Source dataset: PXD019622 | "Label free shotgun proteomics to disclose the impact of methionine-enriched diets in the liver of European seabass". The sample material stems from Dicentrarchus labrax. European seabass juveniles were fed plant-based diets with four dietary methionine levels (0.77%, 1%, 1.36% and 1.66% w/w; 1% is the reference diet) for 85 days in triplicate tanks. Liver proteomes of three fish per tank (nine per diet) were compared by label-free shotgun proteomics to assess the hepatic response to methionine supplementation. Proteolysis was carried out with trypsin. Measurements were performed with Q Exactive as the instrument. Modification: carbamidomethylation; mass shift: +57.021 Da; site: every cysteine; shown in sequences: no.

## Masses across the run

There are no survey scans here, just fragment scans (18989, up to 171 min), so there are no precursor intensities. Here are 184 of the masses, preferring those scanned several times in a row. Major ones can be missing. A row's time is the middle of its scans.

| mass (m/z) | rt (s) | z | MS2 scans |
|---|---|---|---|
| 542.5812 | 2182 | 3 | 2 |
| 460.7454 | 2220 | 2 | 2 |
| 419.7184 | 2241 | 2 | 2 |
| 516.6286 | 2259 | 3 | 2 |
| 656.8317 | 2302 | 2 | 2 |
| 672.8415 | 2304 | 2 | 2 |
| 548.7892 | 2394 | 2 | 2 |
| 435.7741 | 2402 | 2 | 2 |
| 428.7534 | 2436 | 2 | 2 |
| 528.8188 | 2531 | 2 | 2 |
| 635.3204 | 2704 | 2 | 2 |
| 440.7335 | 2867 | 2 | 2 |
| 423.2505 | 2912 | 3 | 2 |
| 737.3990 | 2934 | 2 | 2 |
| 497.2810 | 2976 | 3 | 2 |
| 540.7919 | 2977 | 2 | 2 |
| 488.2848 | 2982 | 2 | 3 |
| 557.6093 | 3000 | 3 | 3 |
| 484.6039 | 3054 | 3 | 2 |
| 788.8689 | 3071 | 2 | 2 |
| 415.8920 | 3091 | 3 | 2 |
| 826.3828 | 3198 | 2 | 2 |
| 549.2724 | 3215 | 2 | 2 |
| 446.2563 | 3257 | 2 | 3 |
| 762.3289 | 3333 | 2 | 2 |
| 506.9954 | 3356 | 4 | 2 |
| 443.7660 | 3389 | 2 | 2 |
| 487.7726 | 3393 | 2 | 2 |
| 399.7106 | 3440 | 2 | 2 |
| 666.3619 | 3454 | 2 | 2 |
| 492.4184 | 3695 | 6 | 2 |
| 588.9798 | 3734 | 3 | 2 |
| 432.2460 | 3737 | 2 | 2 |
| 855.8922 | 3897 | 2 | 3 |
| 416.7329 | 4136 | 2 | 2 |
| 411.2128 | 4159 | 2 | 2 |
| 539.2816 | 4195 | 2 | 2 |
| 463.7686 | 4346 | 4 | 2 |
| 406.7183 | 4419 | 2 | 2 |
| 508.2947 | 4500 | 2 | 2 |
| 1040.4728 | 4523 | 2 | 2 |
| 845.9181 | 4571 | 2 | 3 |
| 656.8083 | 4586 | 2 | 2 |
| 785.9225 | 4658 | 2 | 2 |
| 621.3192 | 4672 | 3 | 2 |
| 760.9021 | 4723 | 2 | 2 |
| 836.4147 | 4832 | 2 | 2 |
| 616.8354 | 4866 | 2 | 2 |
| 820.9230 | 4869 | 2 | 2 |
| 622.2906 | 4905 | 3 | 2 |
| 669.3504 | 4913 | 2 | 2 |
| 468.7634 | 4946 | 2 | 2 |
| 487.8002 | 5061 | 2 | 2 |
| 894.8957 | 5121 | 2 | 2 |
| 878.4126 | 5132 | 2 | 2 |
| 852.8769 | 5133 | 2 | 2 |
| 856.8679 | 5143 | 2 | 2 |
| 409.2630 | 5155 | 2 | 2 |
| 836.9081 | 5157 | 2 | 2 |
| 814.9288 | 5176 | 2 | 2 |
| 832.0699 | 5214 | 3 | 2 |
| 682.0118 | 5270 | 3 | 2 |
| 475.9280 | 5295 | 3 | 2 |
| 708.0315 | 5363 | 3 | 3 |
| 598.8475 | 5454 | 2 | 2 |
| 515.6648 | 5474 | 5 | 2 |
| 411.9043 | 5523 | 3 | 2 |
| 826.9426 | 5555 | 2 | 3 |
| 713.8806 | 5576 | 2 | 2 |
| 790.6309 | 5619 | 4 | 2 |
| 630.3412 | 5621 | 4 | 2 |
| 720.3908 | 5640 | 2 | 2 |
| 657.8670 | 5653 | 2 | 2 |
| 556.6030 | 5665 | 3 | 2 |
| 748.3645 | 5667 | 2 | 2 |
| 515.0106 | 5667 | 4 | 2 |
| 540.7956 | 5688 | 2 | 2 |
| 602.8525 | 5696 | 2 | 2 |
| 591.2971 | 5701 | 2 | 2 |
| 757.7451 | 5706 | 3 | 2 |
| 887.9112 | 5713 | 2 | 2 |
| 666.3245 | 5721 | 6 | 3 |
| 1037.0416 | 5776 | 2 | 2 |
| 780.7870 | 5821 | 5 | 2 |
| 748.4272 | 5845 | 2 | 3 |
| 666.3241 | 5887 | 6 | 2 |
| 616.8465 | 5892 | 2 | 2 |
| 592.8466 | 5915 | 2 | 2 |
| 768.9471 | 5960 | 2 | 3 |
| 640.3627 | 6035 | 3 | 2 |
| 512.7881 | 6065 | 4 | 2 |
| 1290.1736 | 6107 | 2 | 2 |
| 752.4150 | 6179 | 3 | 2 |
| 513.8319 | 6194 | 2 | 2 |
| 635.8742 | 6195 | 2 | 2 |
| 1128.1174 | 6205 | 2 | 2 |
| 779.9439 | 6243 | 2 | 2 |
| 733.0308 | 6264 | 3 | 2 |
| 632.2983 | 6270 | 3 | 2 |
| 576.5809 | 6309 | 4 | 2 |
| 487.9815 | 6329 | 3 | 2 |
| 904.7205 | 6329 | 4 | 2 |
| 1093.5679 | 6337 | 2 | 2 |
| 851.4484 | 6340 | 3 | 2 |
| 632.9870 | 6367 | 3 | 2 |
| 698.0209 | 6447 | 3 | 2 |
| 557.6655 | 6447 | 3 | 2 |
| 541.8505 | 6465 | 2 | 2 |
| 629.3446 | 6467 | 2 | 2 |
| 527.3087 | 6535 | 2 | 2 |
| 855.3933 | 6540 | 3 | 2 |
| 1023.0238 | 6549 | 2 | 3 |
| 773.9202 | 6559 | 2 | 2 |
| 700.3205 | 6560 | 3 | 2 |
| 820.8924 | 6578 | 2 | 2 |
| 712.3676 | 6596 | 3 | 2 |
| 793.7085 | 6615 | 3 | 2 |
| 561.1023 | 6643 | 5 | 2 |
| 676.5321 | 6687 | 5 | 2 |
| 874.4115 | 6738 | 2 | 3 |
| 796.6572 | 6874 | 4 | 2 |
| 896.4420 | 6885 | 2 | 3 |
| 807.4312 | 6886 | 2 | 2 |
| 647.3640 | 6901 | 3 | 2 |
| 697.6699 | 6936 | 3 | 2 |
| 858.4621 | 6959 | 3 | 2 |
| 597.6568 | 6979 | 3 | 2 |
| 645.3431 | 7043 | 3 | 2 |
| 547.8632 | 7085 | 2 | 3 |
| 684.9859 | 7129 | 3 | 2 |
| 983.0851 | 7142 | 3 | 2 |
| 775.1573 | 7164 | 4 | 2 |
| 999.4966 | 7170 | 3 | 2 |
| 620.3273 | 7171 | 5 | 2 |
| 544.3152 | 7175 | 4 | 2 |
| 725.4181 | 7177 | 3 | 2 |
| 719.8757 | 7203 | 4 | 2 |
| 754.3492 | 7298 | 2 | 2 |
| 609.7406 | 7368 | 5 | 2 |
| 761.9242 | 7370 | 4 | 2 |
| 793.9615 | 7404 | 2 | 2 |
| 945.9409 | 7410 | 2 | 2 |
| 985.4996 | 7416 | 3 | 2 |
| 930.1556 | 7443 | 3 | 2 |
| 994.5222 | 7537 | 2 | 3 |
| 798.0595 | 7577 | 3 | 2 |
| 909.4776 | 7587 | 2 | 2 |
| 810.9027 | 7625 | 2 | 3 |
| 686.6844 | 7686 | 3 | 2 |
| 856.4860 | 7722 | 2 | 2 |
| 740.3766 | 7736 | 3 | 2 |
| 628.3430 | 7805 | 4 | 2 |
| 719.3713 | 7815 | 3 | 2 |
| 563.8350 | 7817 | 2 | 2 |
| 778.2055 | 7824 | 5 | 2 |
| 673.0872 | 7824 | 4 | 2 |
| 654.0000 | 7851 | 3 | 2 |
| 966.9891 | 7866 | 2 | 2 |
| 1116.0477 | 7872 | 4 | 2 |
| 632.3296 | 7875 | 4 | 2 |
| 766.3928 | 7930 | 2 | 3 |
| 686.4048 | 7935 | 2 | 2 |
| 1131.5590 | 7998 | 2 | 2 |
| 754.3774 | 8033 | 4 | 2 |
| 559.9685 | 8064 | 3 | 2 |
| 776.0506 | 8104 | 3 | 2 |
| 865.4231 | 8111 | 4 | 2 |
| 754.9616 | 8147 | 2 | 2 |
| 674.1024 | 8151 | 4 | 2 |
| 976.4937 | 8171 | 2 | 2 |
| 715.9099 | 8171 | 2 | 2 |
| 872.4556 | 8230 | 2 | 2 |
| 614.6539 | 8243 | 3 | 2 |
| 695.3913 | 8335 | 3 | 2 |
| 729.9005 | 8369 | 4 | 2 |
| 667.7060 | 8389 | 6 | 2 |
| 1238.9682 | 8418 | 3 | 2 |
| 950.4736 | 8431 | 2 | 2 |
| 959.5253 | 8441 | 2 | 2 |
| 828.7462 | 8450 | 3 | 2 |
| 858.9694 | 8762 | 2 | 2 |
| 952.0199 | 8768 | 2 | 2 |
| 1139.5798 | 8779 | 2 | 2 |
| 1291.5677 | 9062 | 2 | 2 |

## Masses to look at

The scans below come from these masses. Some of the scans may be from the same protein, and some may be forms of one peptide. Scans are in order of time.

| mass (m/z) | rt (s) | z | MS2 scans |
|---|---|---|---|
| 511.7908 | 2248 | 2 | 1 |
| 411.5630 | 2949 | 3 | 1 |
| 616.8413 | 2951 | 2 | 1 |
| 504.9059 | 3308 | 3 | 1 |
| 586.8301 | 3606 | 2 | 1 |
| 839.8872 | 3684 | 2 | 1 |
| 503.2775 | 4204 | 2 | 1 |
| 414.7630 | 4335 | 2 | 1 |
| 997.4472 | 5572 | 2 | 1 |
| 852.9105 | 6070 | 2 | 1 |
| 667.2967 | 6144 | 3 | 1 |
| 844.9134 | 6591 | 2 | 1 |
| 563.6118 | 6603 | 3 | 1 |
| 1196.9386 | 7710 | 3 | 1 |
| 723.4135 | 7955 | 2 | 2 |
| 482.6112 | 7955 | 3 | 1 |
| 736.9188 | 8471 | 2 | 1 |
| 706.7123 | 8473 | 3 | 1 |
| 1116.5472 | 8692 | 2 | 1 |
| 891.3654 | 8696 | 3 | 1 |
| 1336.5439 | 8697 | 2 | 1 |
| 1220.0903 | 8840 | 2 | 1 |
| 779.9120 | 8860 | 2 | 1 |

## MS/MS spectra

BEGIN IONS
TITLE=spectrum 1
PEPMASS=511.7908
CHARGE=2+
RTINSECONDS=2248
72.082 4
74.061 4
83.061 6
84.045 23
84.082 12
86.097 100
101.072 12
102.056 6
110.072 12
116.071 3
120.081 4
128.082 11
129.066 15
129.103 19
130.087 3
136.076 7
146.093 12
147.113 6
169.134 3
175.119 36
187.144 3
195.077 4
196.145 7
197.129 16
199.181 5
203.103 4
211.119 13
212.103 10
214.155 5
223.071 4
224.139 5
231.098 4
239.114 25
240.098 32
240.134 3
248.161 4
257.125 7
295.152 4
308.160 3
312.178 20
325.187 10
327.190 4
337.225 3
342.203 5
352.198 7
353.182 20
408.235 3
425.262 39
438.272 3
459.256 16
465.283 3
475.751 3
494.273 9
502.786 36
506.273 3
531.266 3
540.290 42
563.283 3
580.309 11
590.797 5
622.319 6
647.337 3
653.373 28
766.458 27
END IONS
Candidate peptides:
1) QQLLDIHR [confident]
Protein: Multifunctional fusion protein (A0A8P4G655)
Ions assigned: 175.12 y1, 312.18 y2, 425.26 y3, 540.29 y4, 653.37 y5, 327.19 y5++, 766.46 y6, 257.13 b2, 295.15 y2-NH3, 408.24 y3-NH3, 239.11 b2-H2O, 240.10 b2-NH3, 352.20 b3-H2O, 353.18 b3-NH3, 465.28 b4-H2O, 580.31 b5-H2O, 101.07 a1, 502.79 precursor-H2O++, 342.20 LLD internal, 84.05 imm(Q-NH3), 86.10 imm(L/I), 110.07 imm(H)

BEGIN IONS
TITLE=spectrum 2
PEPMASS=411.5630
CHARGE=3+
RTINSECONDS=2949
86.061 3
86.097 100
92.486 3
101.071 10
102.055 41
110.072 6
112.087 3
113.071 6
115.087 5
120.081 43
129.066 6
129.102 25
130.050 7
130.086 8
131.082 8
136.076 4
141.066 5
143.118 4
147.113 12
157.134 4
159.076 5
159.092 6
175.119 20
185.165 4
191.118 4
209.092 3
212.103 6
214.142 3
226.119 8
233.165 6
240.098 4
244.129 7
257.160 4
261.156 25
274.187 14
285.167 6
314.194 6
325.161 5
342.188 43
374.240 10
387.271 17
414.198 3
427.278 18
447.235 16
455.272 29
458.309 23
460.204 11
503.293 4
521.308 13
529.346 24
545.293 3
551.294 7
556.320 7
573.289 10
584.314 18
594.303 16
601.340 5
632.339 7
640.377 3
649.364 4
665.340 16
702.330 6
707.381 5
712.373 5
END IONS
Candidate peptides:
1) RQGLEQFLNK [confident]
Protein: Sorting nexin 3 (snx3, A0A8P4GB98)
Ions assigned: 147.11 y1, 261.16 y2, 131.08 y2++, 374.24 y3, 521.31 y4, 649.36 y5, 285.17 b2, 342.19 b3, 455.27 b4, 584.31 b5, 712.37 b6, 129.10 y1-H2O, 130.09 y1-NH3, 244.13 y2-NH3, 632.34 y5-NH3, 325.16 b3-NH3, 314.19 a3, 427.28 a4, 556.32 a5, 86.10 imm(L/I), 101.07 imm(Q), 102.06 imm(E), 112.09 imm(R-NH3), 120.08 imm(F)

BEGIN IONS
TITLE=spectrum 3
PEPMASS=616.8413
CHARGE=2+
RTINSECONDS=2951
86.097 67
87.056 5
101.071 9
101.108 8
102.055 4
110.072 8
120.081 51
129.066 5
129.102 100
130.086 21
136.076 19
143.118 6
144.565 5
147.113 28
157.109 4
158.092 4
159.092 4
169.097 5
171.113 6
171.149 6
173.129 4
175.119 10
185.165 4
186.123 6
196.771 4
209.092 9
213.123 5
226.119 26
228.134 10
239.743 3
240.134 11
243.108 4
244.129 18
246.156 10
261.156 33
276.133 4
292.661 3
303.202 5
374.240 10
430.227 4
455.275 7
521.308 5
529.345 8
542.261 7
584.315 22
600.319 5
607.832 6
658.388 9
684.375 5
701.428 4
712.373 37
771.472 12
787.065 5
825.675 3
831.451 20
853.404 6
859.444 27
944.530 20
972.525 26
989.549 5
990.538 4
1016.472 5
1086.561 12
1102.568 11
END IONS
The same neutral mass as scan 2, at another charge and at about the same time. Recurring here: scan 2's b4, b5, b6, y1, y2, y3 and y4.
Candidate peptides:
1) RQGLEQFLNK [confident]
Protein: Sorting nexin 3 (snx3, A0A8P4GB98)
Ions assigned: 147.11 y1, 261.16 y2, 374.24 y3, 521.31 y4, 455.28 b4, 584.32 b5, 292.66 b5++, 712.37 b6, 859.44 b7, 430.23 b7++, 972.53 b8, 1086.56 b9, 129.10 y1-H2O, 130.09 y1-NH3, 244.13 y2-NH3, 684.38 a6, 831.45 a7, 944.53 a8, 607.83 precursor-H2O++, 143.12 GL-CO internal, 171.11 GL internal, 228.13 LN internal, 276.13 QF internal, 86.10 imm(L/I), 87.06 imm(N), 101.07 imm(Q), 101.11 imm(K), 102.06 imm(E), 120.08 imm(F)

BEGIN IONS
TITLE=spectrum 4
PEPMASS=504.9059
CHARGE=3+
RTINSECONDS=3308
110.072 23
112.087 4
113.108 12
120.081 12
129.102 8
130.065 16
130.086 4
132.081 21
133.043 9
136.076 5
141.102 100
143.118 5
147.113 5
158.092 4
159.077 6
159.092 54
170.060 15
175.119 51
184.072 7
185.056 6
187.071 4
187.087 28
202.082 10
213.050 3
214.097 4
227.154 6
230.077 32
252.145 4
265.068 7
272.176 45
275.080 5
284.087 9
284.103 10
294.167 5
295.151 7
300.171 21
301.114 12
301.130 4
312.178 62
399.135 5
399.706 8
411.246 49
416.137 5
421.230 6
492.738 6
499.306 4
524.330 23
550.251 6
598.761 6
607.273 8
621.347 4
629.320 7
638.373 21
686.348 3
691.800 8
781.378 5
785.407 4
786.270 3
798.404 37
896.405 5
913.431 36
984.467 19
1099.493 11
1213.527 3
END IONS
Candidate peptides:
1) LWNDADCNLVHR [confident]
Protein: Asialoglycoprotein receptor-like 1 (asgrl1, A0A8C4EYC9)
Ions assigned: 175.12 y1, 312.18 y2, 411.25 y3, 524.33 y4, 638.37 y5, 798.40 y6, 399.71 y6++, 913.43 y7, 984.47 y8, 492.74 y8++, 1099.49 y9, 550.25 y9++, 1213.53 y10, 607.27 y10++, 300.17 b2, 158.09 y1-NH3, 294.17 y2-H2O, 295.15 y2-NH3, 621.35 y5-NH3, 781.38 y6-NH3, 896.41 y7-NH3, 598.76 y10-NH3++, 691.80 y11-NH3++, 272.18 a2, 159.08 DA-CO internal, 187.07 DA internal, 202.08 ND-CO internal, 230.08 ND internal, 275.08 CN internal, 301.11 NDA internal, 301.13 WN internal, 110.07 imm(H), 112.09 imm(R-NH3), 133.04 imm(C(cam)), 159.09 imm(W)

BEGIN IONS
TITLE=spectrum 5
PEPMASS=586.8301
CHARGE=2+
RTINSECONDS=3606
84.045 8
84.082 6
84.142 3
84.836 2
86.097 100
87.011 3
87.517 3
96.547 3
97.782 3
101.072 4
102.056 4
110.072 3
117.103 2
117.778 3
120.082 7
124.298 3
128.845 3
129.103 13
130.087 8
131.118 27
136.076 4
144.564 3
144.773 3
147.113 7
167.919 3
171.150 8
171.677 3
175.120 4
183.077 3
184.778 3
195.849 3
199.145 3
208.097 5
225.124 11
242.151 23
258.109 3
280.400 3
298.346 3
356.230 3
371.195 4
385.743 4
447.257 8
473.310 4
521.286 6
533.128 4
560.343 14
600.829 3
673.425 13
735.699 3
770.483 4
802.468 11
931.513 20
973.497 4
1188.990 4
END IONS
Candidate peptides:
1) LQEEILNSVK [confident]
Protein: Iron-sulfur clusters transporter ABCB7, mitochondrial (abcb7, A0A8C4EIC5)
Ions assigned: 147.11 y1, 447.26 y4, 560.34 y5, 673.43 y6, 802.47 y7, 931.51 y8, 242.15 b2, 371.20 b3, 129.10 y1-H2O, 130.09 y1-NH3, 521.29 y9-H2O++, 225.12 b2-NH3, 258.11 QE internal, 84.05 imm(E-H2O), 84.08 imm(K-NH3), 86.10 imm(L/I), 101.07 imm(Q), 102.06 imm(E)

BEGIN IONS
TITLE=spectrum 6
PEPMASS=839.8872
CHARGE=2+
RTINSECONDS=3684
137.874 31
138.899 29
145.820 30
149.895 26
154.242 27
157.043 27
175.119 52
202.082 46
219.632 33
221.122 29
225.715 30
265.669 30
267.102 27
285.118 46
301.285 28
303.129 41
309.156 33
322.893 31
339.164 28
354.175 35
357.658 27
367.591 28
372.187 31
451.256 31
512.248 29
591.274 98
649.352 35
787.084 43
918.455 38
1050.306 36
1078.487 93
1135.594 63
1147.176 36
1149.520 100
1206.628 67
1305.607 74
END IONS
Candidate peptides:
1) SNTAGVACDLVTGEER [confident]
Protein: ATP-dependent RNA helicase SUPV3L1, mitochondrial (supv3l1, A0A8C4ESR6)
Ions assigned: 175.12 y1, 591.27 y5, 918.46 y8, 1078.49 y9, 1149.52 y10, 1305.61 y12, 202.08 b2, 303.13 b3, 285.12 b3-H2O, 512.25 b6-H2O

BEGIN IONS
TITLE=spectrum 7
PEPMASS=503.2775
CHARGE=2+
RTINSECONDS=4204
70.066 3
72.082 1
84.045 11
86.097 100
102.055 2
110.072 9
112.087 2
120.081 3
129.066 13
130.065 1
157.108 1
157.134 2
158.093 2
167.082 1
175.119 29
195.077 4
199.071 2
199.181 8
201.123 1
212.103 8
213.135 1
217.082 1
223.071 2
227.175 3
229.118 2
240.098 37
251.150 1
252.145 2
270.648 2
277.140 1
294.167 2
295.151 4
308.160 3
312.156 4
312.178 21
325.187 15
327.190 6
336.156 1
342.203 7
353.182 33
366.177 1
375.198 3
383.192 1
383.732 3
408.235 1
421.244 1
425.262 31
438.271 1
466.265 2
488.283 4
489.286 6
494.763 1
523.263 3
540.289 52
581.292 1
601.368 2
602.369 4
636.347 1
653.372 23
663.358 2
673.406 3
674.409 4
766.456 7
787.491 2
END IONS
Against scan 1, the neutral mass is about 17.03 Da lighter. Shared peaks include that scan's y1, y2, y3, y4, y5, y5++ and y6. Shifted by that mass: that scan's b2 to 240.10.
Candidate peptides:
1) [-17.0265]-QQLLDIHR [confident]
Protein: Multifunctional fusion protein (A0A8P4G655)
Ions assigned: 175.12 y1, 312.18 y2, 425.26 y3, 540.29 y4, 270.65 y4++, 653.37 y5, 327.19 y5++, 766.46 y6, 383.73 y6++, 240.10 b2, 353.18 b3, 466.27 b4, 581.29 b5, 157.11 y1-H2O, 158.09 y1-NH3, 294.17 y2-H2O, 295.15 y2-NH3, 408.24 y3-NH3, 523.26 y4-NH3, 636.35 y5-NH3, 223.07 b2-NH3, 336.16 b3-NH3, 84.05 a1, 212.10 a2, 325.19 a3, 438.27 a4, 494.76 precursor-NH3++, 199.18 LL-CO internal, 201.12 LD-CO internal, 227.18 LL internal, 229.12 LD internal, 251.15 IH internal, 342.20 LLD internal, 366.18 DIH internal, 86.10 imm(L/I), 110.07 imm(H), 112.09 imm(R-NH3)

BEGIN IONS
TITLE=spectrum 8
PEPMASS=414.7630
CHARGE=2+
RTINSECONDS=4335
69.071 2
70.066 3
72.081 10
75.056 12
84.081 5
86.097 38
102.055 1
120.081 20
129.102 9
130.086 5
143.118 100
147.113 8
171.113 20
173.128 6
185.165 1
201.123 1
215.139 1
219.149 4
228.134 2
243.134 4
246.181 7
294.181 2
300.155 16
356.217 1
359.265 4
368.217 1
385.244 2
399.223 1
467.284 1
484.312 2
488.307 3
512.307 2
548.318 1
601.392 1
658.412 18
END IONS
Candidate peptides:
1) GIGLELVK [probable]
Protein: C-factor (zgc:158868, A0A8P4FXY7)
Ions assigned: 147.11 y1, 246.18 y2, 359.27 y3, 488.31 y4, 601.39 y5, 658.41 y6, 171.11 b2, 228.13 b3, 129.10 y1-H2O, 130.09 y1-NH3, 143.12 a2, 215.14 LE-CO internal, 243.13 LE internal, 300.16 GLE internal, 356.22 LEL internal, 72.08 imm(V), 84.08 imm(K-NH3), 86.10 imm(L/I), 102.06 imm(E)

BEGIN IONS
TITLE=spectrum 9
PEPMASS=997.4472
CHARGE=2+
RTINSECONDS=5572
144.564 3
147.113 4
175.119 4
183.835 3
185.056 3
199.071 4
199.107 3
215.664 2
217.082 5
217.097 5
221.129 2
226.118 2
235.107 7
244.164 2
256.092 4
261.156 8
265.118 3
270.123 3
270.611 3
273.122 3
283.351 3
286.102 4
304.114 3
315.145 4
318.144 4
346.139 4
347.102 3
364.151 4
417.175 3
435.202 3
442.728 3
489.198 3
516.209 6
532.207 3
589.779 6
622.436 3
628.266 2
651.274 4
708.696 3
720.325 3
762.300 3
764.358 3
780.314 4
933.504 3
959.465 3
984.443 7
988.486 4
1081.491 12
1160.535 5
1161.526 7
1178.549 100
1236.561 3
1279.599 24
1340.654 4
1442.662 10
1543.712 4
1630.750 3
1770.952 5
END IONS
Candidate peptides:
1) FSESTYTPPGYISEMER [confident]
Protein: Nucleoporin 210 (nup210, A0A8P4KN20)
Ions assigned: 175.12 y1, 435.20 y3, 651.27 y5, 764.36 y6, 984.44 y8, 1081.49 y9, 1178.55 y10, 589.78 y10++, 1279.60 y11, 1442.66 y12, 1543.71 y13, 1630.75 y14, 235.11 b2, 364.15 b3, 1160.54 y10-H2O, 1161.53 y10-NH3, 217.10 b2-H2O, 346.14 b3-H2O, 199.07 SE-H2O internal, 199.11 TP internal, 217.08 SE internal, 265.12 TY internal, 286.10 SES-H2O internal, 304.11 SES internal, 318.14 PGY internal

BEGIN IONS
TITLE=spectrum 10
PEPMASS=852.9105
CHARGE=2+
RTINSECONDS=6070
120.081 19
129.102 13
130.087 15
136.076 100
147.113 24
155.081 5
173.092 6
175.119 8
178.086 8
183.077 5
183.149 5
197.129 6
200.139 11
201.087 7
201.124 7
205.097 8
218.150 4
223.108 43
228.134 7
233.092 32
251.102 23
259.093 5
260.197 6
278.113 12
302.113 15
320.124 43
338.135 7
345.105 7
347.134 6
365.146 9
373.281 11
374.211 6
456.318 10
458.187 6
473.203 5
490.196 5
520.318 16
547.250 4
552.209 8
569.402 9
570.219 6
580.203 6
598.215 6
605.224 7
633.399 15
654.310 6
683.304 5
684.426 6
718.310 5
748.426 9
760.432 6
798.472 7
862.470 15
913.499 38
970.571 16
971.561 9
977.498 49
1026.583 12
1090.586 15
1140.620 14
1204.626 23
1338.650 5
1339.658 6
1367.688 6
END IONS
Candidate peptides:
1) YSSYNIDNDIM[+15.9949]LIK [confident]
Protein: trypsin (A0A8P4K5A2)
Ions assigned: 147.11 y1, 260.20 y2, 373.28 y3, 520.32 y4, 633.40 y5, 748.43 y6, 862.47 y7, 977.50 y8, 1090.59 y9, 1204.63 y10, 1367.69 y11, 251.10 b2, 338.14 b3, 129.10 y1-H2O, 130.09 y1-NH3, 456.32 y4-CH4SO, 569.40 y5-CH4SO, 684.43 y6-CH4SO, 798.47 y7-CH4SO, 913.50 y8-CH4SO, 1026.58 y9-CH4SO, 1140.62 y10-CH4SO, 233.09 b2-H2O, 320.12 b3-H2O, 598.22 b5-NH3, 223.11 a2, 200.14 NI-CO internal, 228.13 NI internal, 278.11 YN internal, 345.11 DND internal, 347.13 SYN-H2O internal, 365.15 SYN internal, 374.21 IM[+15.9949]L internal, 458.19 IDND internal, 490.20 NDIM[+15.9949] internal, 136.08 imm(Y)

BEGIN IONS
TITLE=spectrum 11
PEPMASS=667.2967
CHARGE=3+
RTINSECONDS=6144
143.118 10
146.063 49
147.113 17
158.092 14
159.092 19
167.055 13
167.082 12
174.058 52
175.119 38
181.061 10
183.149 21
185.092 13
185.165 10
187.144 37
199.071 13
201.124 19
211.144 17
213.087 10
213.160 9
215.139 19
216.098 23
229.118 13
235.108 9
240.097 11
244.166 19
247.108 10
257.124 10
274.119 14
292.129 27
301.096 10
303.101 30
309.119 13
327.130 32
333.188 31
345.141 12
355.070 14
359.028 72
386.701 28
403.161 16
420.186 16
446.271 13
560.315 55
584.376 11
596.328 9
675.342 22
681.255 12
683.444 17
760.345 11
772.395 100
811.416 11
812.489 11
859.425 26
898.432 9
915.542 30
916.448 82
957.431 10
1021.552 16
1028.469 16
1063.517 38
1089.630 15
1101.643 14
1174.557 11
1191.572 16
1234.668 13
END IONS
Candidate peptides:
1) [+42.0106]-MESQYQQFGSPDNISAR [confident]
Protein: Asialoglycoprotein receptor-like 1 (asgrl1, A0A8C4EYC9)
Ions assigned: 175.12 y1, 333.19 y3, 446.27 y4, 560.32 y5, 675.34 y6, 772.40 y7, 386.70 y7++, 859.43 y8, 916.45 y9, 1063.52 y10, 1191.57 y11, 174.06 b1, 303.10 b2, 681.26 b5, 158.09 y1-NH3, 898.43 y9-H2O, 1174.56 y11-NH3, 146.06 a1, 167.08 SP-H2O internal, 185.09 SP internal, 201.12 IS internal, 213.09 PD internal, 216.10 SQ internal, 257.12 QQ internal, 292.13 QY internal, 327.13 PDN internal, 345.14 ESQ internal, 420.19 QYQ internal

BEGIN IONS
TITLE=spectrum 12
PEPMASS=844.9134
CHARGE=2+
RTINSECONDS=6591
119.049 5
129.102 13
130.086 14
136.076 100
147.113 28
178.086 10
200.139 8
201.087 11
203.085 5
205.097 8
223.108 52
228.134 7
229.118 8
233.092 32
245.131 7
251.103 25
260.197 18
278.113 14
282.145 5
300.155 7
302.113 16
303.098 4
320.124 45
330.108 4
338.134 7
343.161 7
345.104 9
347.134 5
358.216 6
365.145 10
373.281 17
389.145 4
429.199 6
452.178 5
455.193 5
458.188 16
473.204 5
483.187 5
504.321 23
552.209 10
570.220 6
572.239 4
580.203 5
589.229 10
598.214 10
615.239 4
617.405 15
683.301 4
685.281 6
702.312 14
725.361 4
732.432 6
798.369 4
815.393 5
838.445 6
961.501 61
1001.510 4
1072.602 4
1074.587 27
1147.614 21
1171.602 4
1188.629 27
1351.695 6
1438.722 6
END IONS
Relative to scan 10, this peptide measures about 15.99 Da lighter. The peaks in common include that scan's b2, b3, y1, y2 and y3. Shifted by that mass: scan 10's y4 to 504.32, y5 to 617.41, y6 to 732.43, y8 to 961.50, y9 to 1074.59.
Candidate peptides:
1) YSSYNIDNDIMLIK [confident]
Protein: trypsin (A0A8P4K5A2)
Ions assigned: 147.11 y1, 260.20 y2, 373.28 y3, 504.32 y4, 617.41 y5, 732.43 y6, 961.50 y8, 1074.59 y9, 1188.63 y10, 1351.70 y11, 1438.72 y12, 251.10 b2, 338.13 b3, 615.24 b5, 129.10 y1-H2O, 130.09 y1-NH3, 1171.60 y10-NH3, 233.09 b2-H2O, 320.12 b3-H2O, 483.19 b4-H2O, 598.21 b5-NH3, 223.11 a2, 200.14 NI-CO internal, 228.13 NI internal, 229.12 ID internal, 245.13 IM internal, 278.11 YN internal, 343.16 NID internal, 345.10 DND internal, 347.13 SYN-H2O internal, 358.22 IML internal, 365.15 SYN internal, 452.18 SSYN internal, 458.19 IDND internal, 136.08 imm(Y)

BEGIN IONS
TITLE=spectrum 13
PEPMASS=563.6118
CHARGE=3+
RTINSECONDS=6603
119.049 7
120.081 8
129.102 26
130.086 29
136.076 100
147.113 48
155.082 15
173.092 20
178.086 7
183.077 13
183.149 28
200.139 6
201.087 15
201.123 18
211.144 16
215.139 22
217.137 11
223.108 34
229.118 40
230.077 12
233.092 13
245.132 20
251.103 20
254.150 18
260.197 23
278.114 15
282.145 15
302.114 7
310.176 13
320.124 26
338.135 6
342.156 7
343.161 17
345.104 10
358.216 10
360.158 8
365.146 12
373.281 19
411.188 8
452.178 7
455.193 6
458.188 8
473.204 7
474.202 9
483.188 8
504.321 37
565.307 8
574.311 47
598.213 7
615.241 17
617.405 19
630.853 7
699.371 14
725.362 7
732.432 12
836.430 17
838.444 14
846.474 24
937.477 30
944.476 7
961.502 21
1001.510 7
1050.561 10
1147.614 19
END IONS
Same neutral mass as scan 12, in a different charge state and at about the same time. Recurring here: scan 12's b5, y1, y2, y3, y4, y5, y6 and y8.
Candidate peptides:
1) YSSYNIDNDIMLIK [confident]
Protein: trypsin (A0A8P4K5A2)
Ions assigned: 147.11 y1, 260.20 y2, 373.28 y3, 504.32 y4, 617.41 y5, 732.43 y6, 846.47 y7, 961.50 y8, 251.10 b2, 338.14 b3, 615.24 b5, 129.10 y1-H2O, 130.09 y1-NH3, 944.48 y8-NH3, 233.09 b2-H2O, 320.12 b3-H2O, 483.19 b4-H2O, 598.21 b5-NH3, 223.11 a2, 201.12 ID-CO internal, 217.14 IM-CO internal, 229.12 ID internal, 230.08 DN internal, 245.13 IM internal, 278.11 YN internal, 343.16 NID internal, 345.10 DND internal, 358.22 IML internal, 360.16 DIM internal, 365.15 SYN internal, 452.18 SSYN internal, 458.19 IDND internal, 474.20 NDIM internal, 136.08 imm(Y)
Likely interfering peptide: EAVELPLTHFELYK [z=3] - 201.09 b2, 310.18 y2, 699.37 y5, 836.43 y6, 937.48 y7, 1050.56 y8, 1147.61 y9

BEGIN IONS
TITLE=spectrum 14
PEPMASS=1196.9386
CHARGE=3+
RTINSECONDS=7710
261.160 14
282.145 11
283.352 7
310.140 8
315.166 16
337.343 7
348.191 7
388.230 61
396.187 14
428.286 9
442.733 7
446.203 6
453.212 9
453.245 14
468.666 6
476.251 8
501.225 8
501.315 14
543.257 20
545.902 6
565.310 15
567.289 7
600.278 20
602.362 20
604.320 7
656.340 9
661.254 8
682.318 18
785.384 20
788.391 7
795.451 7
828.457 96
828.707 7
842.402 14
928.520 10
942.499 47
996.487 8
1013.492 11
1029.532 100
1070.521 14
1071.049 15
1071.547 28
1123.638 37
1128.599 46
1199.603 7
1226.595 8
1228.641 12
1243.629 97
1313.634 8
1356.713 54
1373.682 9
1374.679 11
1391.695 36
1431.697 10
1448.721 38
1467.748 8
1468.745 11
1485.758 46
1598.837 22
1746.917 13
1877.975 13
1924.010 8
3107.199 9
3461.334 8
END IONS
Candidate peptides:
1) LFSKPQNLNDAYGPPSNFLEIDVSNPETIGVGR [confident]
Protein: Sorting nexin 3 (snx3, A0A8P4GB98)
Ions assigned: 388.23 y4, 501.32 y5, 602.36 y6, 828.46 y8, 942.50 y9, 1029.53 y10, 1128.60 y11, 1243.63 y12, 1356.71 y13, 1485.76 y14, 1598.84 y15, 1071.05 y20++, 261.16 b2, 348.19 b3, 928.52 b8, 1228.64 b11, 1391.70 b12, 1448.72 b13, 1226.60 y12-NH3, 1467.75 y14-H2O, 1373.68 b12-H2O, 1374.68 b12-NH3, 1431.70 b13-NH3, 282.15 PPS internal, 396.19 PPSN internal, 446.20 PSNF internal, 453.25 PQNL internal, 543.26 PPSNF internal, 567.29 PQNLN internal, 656.34 PPSNFL internal, 682.32 PQNLND internal, 1071.55 y20++ M+1, 1468.75 y14-H2O M+1

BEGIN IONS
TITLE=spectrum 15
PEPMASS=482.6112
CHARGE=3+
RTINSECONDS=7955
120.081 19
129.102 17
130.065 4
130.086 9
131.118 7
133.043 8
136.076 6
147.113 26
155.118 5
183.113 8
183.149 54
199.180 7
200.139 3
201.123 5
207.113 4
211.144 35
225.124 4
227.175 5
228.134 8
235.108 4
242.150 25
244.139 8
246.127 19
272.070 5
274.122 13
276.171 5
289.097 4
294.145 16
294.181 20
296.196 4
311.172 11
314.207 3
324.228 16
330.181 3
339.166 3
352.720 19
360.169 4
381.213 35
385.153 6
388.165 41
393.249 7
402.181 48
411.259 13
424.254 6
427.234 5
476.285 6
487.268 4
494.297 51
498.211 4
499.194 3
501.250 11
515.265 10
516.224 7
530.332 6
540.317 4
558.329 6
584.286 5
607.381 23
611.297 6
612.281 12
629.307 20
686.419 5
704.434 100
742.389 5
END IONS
Candidate peptides:
1) LQCLNIPILSFK [confident]
Protein: trypsin (A0A8P4K5A2)
Ions assigned: 147.11 y1, 294.18 y2, 381.21 y3, 494.30 y4, 607.38 y5, 704.43 y6, 352.72 y6++, 242.15 b2, 402.18 b3, 515.27 b4, 629.31 b5, 742.39 b6, 129.10 y1-H2O, 130.09 y1-NH3, 276.17 y2-H2O, 476.29 y4-H2O, 686.42 y6-H2O, 225.12 b2-NH3, 385.15 b3-NH3, 611.30 b5-H2O, 612.28 b5-NH3, 487.27 a4, 183.11 LS-H2O internal, 183.15 IP-CO internal, 199.18 IL-CO internal, 200.14 LN-CO internal, 201.12 LS internal, 207.11 SF-CO internal, 211.14 IP internal, 227.18 IL internal, 228.13 LN internal, 235.11 SF internal, 246.13 CL-CO internal, 274.12 CL internal, 289.10 QC internal, 296.20 ILS-H2O internal, 314.21 ILS internal, 324.23 IPI internal, 388.17 CLN internal, 411.26 PILS internal, 501.25 CLNI internal, 516.22 QCLN internal, 558.33 PILSF internal, 120.08 imm(F), 133.04 imm(C(cam))

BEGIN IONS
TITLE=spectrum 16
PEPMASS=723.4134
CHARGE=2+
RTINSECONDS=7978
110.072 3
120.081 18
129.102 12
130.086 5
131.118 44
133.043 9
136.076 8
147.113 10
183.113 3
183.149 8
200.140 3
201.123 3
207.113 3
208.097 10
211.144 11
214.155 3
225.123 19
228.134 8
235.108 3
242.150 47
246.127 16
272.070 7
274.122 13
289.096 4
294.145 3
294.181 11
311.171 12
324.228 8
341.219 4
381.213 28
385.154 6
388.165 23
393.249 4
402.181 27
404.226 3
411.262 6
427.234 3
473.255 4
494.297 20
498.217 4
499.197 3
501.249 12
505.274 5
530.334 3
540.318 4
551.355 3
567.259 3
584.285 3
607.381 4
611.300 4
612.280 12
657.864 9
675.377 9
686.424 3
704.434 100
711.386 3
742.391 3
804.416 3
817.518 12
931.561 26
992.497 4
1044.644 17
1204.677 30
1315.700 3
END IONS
The same neutral mass as scan 15, in a different charge state and at about the same time. Recurring here: that scan's b3, b6, y1, y2, y3, y4, y5 and y6.
Candidate peptides:
1) LQCLNIPILSFK [confident]
Protein: trypsin (A0A8P4K5A2)
Ions assigned: 147.11 y1, 294.18 y2, 381.21 y3, 494.30 y4, 607.38 y5, 704.43 y6, 817.52 y7, 931.56 y8, 1044.64 y9, 1204.68 y10, 242.15 b2, 402.18 b3, 742.39 b6, 129.10 y1-H2O, 130.09 y1-NH3, 686.42 y6-H2O, 1315.70 y11-NH3, 657.86 y11-H2O++, 225.12 b2-NH3, 385.15 b3-NH3, 611.30 b5-H2O, 612.28 b5-NH3, 214.16 a2, 183.11 LS-H2O internal, 183.15 IP-CO internal, 200.14 LN-CO internal, 201.12 LS internal, 207.11 SF-CO internal, 211.14 IP internal, 228.13 LN internal, 235.11 SF internal, 246.13 CL-CO internal, 274.12 CL internal, 289.10 QC internal, 324.23 IPI internal, 341.22 LNI internal, 388.17 CLN internal, 411.26 PILS internal, 501.25 CLNI internal, 120.08 imm(F), 133.04 imm(C(cam))

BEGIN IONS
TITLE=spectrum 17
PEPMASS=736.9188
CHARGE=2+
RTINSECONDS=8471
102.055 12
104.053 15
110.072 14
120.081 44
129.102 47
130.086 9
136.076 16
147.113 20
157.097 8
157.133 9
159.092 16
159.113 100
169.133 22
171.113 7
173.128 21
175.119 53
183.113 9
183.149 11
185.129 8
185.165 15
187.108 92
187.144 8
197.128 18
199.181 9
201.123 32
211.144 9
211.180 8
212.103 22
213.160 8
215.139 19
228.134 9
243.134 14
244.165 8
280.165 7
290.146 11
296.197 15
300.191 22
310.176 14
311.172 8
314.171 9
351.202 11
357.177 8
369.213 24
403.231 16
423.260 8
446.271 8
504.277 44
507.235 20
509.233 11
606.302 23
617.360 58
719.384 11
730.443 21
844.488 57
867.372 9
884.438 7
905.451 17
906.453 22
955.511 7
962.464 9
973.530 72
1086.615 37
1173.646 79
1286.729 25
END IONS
Candidate peptides:
1) SVLSLENILTLDR [confident]
Protein: Kinesin family member 13Ba (kif13ba, A0A8C4HNN5)
Ions assigned: 175.12 y1, 290.15 y2, 403.23 y3, 504.28 y4, 617.36 y5, 730.44 y6, 844.49 y7, 973.53 y8, 1086.62 y9, 1173.65 y10, 1286.73 y11, 187.11 b2, 300.19 b3, 955.51 y8-H2O, 369.21 b4-H2O, 159.11 a2, 173.13 LS-CO internal, 183.11 LS-H2O internal, 185.17 VL-CO internal, 187.14 LT-CO internal, 197.13 LT-H2O internal, 201.12 LS internal, 213.16 VL internal, 215.14 LT internal, 228.13 NI internal, 243.13 LE internal, 357.18 LEN internal, 102.06 imm(E)

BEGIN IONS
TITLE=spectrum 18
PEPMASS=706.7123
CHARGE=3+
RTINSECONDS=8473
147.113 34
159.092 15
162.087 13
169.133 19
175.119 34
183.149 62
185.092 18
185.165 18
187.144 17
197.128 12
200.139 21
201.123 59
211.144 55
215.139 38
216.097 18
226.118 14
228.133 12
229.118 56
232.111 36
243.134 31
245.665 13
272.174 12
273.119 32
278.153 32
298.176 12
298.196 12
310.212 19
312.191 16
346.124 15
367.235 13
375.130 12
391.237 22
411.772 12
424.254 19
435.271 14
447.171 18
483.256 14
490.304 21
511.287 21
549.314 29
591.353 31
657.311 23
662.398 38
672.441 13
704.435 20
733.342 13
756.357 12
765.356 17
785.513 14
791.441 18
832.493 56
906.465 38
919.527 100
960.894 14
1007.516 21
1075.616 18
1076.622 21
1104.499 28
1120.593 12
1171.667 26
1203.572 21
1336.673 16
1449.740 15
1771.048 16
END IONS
Candidate peptides: no reliable match

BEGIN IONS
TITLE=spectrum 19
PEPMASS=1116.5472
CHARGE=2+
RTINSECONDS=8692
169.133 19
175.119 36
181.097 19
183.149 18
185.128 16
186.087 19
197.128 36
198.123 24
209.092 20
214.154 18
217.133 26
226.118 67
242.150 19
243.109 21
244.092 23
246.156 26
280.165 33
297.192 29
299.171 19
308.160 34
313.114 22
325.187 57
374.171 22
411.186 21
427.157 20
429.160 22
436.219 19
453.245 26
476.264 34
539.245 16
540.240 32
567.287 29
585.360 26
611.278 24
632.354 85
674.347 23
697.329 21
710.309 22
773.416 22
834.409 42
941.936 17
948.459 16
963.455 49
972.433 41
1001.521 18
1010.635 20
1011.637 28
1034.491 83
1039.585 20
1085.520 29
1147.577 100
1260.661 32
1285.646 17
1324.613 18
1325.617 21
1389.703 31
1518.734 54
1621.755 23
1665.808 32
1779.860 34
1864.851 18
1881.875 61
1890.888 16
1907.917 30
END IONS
Candidate peptides: unknown

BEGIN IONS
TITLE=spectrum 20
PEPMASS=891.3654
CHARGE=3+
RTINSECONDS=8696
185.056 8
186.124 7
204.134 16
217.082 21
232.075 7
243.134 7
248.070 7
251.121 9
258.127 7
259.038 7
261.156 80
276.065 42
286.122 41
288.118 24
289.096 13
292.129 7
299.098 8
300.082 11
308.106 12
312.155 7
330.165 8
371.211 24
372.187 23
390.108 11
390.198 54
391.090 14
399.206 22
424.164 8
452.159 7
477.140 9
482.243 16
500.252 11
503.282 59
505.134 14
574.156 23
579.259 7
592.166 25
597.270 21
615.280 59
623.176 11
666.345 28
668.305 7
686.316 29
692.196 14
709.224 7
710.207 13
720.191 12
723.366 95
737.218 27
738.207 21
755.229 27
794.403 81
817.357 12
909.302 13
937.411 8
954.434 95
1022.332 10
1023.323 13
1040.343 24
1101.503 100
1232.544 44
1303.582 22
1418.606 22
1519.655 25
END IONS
Candidate peptides:
1) DCDNSYPGMITDAMFCAGYLEGGK [confident]
Protein: trypsin (A0A8P4K5A2)
Ions assigned: 204.13 y2, 261.16 y3, 390.20 y4, 503.28 y5, 666.35 y6, 723.37 y7, 794.40 y8, 954.43 y9, 1101.50 y10, 1232.54 y11, 1303.58 y12, 1418.61 y13, 1519.66 y14, 276.07 b2, 391.09 b3, 505.13 b4, 592.17 b5, 755.23 b6, 909.30 b8, 1040.34 b9, 186.12 y2-H2O, 372.19 y4-H2O, 937.41 y9-NH3, 574.16 b5-H2O, 737.22 b6-H2O, 738.21 b6-NH3, 1022.33 b9-H2O, 1023.32 b9-NH3, 248.07 a2, 477.14 a4, 217.08 TD internal, 232.08 CA internal, 243.13 LE internal, 286.12 PGM internal, 288.12 TDA internal, 289.10 CAG internal, 292.13 AGY internal, 308.11 FC internal, 312.16 ITD-H2O internal, 330.17 ITD internal, 390.11 CDN internal, 399.21 PGMI internal, 452.16 CAGY internal, 500.25 PGMIT internal, 615.28 PGMITD internal

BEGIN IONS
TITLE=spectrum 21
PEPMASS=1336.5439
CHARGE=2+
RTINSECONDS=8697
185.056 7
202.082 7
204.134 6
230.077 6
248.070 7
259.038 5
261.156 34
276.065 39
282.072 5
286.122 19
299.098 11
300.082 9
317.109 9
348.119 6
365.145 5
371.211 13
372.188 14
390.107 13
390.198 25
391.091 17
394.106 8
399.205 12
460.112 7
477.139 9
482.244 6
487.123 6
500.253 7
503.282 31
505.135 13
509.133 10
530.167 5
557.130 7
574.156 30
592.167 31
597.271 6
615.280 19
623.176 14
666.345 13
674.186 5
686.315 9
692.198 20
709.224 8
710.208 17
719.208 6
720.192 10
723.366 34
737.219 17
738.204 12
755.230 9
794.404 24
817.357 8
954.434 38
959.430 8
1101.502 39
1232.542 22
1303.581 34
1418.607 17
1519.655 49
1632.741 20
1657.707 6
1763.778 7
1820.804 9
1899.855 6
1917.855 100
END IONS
Same neutral mass as scan 20, at another charge and at about the same time. Shared peaks include scan 20's y7, y8, y9, y10, y11, y12, y13 and y14.
Candidate peptides:
1) DCDNSYPGMITDAMFCAGYLEGGK [confident]
Protein: trypsin (A0A8P4K5A2)
Ions assigned: 204.13 y2, 261.16 y3, 390.20 y4, 503.28 y5, 666.35 y6, 723.37 y7, 794.40 y8, 954.43 y9, 1101.50 y10, 1232.54 y11, 1303.58 y12, 1418.61 y13, 1519.66 y14, 1632.74 y15, 1763.78 y16, 1820.80 y17, 1917.86 y18, 959.43 y18++, 276.07 b2, 391.09 b3, 505.14 b4, 592.17 b5, 755.23 b6, 372.19 y4-H2O, 1899.86 y18-H2O, 487.12 b4-H2O, 574.16 b5-H2O, 737.22 b6-H2O, 738.20 b6-NH3, 248.07 a2, 477.14 a4, 202.08 NS internal, 230.08 DN internal, 286.12 PGM internal, 299.10 DNS-H2O internal, 317.11 DNS internal, 365.15 NSY internal, 390.11 CDN internal, 399.21 PGMI internal, 500.25 PGMIT internal, 615.28 PGMITD internal

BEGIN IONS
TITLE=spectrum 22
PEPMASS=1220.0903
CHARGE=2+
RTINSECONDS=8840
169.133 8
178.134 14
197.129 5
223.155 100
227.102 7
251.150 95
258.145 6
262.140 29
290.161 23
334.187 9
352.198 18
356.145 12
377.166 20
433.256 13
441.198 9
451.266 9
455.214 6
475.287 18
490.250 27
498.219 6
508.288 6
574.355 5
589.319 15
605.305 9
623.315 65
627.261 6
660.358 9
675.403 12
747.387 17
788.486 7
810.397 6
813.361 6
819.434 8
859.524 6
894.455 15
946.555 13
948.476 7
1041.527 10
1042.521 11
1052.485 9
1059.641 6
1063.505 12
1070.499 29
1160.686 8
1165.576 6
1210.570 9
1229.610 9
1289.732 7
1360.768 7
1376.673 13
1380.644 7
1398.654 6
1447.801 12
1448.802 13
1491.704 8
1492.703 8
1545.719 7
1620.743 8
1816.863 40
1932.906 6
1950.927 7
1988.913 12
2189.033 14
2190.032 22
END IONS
Candidate peptides:
1) HITVGDPVEDFSTFFSAVIDDK [confident]
Protein: Multifunctional fusion protein (A0A8P4G655)
Ions assigned: 262.14 y2, 377.17 y3, 490.25 y4, 589.32 y5, 660.36 y6, 747.39 y7, 894.46 y8, 1041.53 y9, 1229.61 y11, 1376.67 y12, 1491.70 y13, 1620.74 y14, 1816.86 y16, 1988.91 y18, 2189.03 y20, 251.15 b2, 352.20 b3, 451.27 b4, 508.29 b5, 623.32 b6, 819.43 b8, 948.48 b9, 1063.51 b10, 1210.57 b11, 1398.65 b13, 1545.72 b14, 334.19 b3-H2O, 433.26 b4-H2O, 605.31 b6-H2O, 1380.64 b13-H2O, 223.16 a2, 169.13 PV-CO internal, 197.13 PV internal, 258.15 TVG internal, 441.20 DPVE internal, 1042.52 y9 M+1, 1492.70 y13 M+1, 2190.03 y20 M+1

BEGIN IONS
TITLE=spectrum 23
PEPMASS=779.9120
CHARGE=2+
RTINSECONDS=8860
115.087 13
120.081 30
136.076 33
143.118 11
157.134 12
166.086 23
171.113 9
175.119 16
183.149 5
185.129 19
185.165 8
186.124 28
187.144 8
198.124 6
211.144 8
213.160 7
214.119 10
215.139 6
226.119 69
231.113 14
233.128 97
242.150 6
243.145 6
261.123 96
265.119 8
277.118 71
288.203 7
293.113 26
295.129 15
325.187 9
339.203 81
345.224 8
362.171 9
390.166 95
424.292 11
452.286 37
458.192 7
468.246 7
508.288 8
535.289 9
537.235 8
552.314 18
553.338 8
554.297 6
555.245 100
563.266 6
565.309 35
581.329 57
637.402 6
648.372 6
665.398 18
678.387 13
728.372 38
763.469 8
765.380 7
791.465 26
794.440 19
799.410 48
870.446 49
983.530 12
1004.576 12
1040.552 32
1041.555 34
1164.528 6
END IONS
Candidate peptides:
1) NVPQLLEPIPYEF [confident]
Protein: Large ribosomal subunit protein eL21 (rpl21, A0A8C4DNT6)
Ions assigned: 166.09 y1, 295.13 y2, 458.19 y3, 555.25 y4, 765.38 y6, 214.12 b2, 552.31 b5, 665.40 b6, 794.44 b7, 1004.58 b9, 277.12 y2-H2O, 537.24 y4-H2O, 535.29 b5-NH3, 648.37 b6-NH3, 186.12 a2, 637.40 a6, 325.19 VPQ internal, 339.20 PQL internal, 390.17 PYE internal, 452.29 PQLL internal, 581.33 PQLLE internal, 678.39 PQLLEP internal, 120.08 imm(F), 136.08 imm(Y)

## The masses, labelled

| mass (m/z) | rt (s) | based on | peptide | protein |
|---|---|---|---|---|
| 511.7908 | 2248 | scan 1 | QQLLDIHR | Multifunctional fusion protein (A0A8P4G655) |
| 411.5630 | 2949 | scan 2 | RQGLEQFLNK | snx3 |
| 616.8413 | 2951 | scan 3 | RQGLEQFLNK | snx3 |
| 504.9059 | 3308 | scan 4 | LWNDADCNLVHR | asgrl1 |
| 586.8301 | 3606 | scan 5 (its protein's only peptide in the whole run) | LQEEILNSVK | abcb7 (rests on one peptide) |
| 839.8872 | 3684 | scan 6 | SNTAGVACDLVTGEER | supv3l1 |
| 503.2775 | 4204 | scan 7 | [-17.0265]-QQLLDIHR | Multifunctional fusion protein (A0A8P4G655) |
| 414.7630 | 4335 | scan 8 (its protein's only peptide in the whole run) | GIGLELVK | C-factor (A0A8P4FXY7) (rests on one peptide) |
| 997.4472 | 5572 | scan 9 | FSESTYTPPGYISEMER | nup210 |
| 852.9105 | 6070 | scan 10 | YSSYNIDNDIM[+15.9949]LIK | trypsin (A0A8P4K5A2) |
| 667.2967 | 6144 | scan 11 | [+42.0106]-MESQYQQFGSPDNISAR | asgrl1 |
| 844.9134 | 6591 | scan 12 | YSSYNIDNDIMLIK | trypsin (A0A8P4K5A2) |
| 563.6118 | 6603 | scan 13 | YSSYNIDNDIMLIK | trypsin (A0A8P4K5A2) |
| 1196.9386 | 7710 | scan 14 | LFSKPQNLNDAYGPPSNFLEIDVSNPETIGVGR | snx3 |
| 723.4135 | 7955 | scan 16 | LQCLNIPILSFK | trypsin (A0A8P4K5A2) |
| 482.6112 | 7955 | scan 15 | LQCLNIPILSFK | trypsin (A0A8P4K5A2) |
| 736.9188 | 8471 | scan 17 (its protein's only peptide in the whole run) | SVLSLENILTLDR | kif13ba (rests on one peptide) |
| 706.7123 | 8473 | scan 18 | unassigned | - |
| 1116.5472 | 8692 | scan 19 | unassigned | - |
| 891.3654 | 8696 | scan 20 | DCDNSYPGMITDAMFCAGYLEGGK | trypsin (A0A8P4K5A2) |
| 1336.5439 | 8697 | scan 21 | DCDNSYPGMITDAMFCAGYLEGGK | trypsin (A0A8P4K5A2) |
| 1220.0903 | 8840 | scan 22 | HITVGDPVEDFSTFFSAVIDDK | Multifunctional fusion protein (A0A8P4G655) |
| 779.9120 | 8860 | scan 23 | NVPQLLEPIPYEF | rpl21 |

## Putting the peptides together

- Scans 1, 7 and 22: 2 peptides of Multifunctional fusion protein (A0A8P4G655). These scans cover residues 477-506 of its 674 residues.
- Scans 2, 3 and 14: 2 peptides of Sorting nexin 3 (snx3, A0A8P4GB98). These scans cover residues 11-43 and 119-128 of its 163 residues.
- Scans 4 and 11: 2 peptides of Asialoglycoprotein receptor-like 1 (asgrl1, A0A8C4EYC9). These scans cover residues 1-17 and 218-229 of its 236 residues.
- Scans 10, 12, 13, 15, 16, 20 and 21: 3 peptides of trypsin (A0A8P4K5A2). These scans cover residues 88-101 and 146-181 of its 234 residues.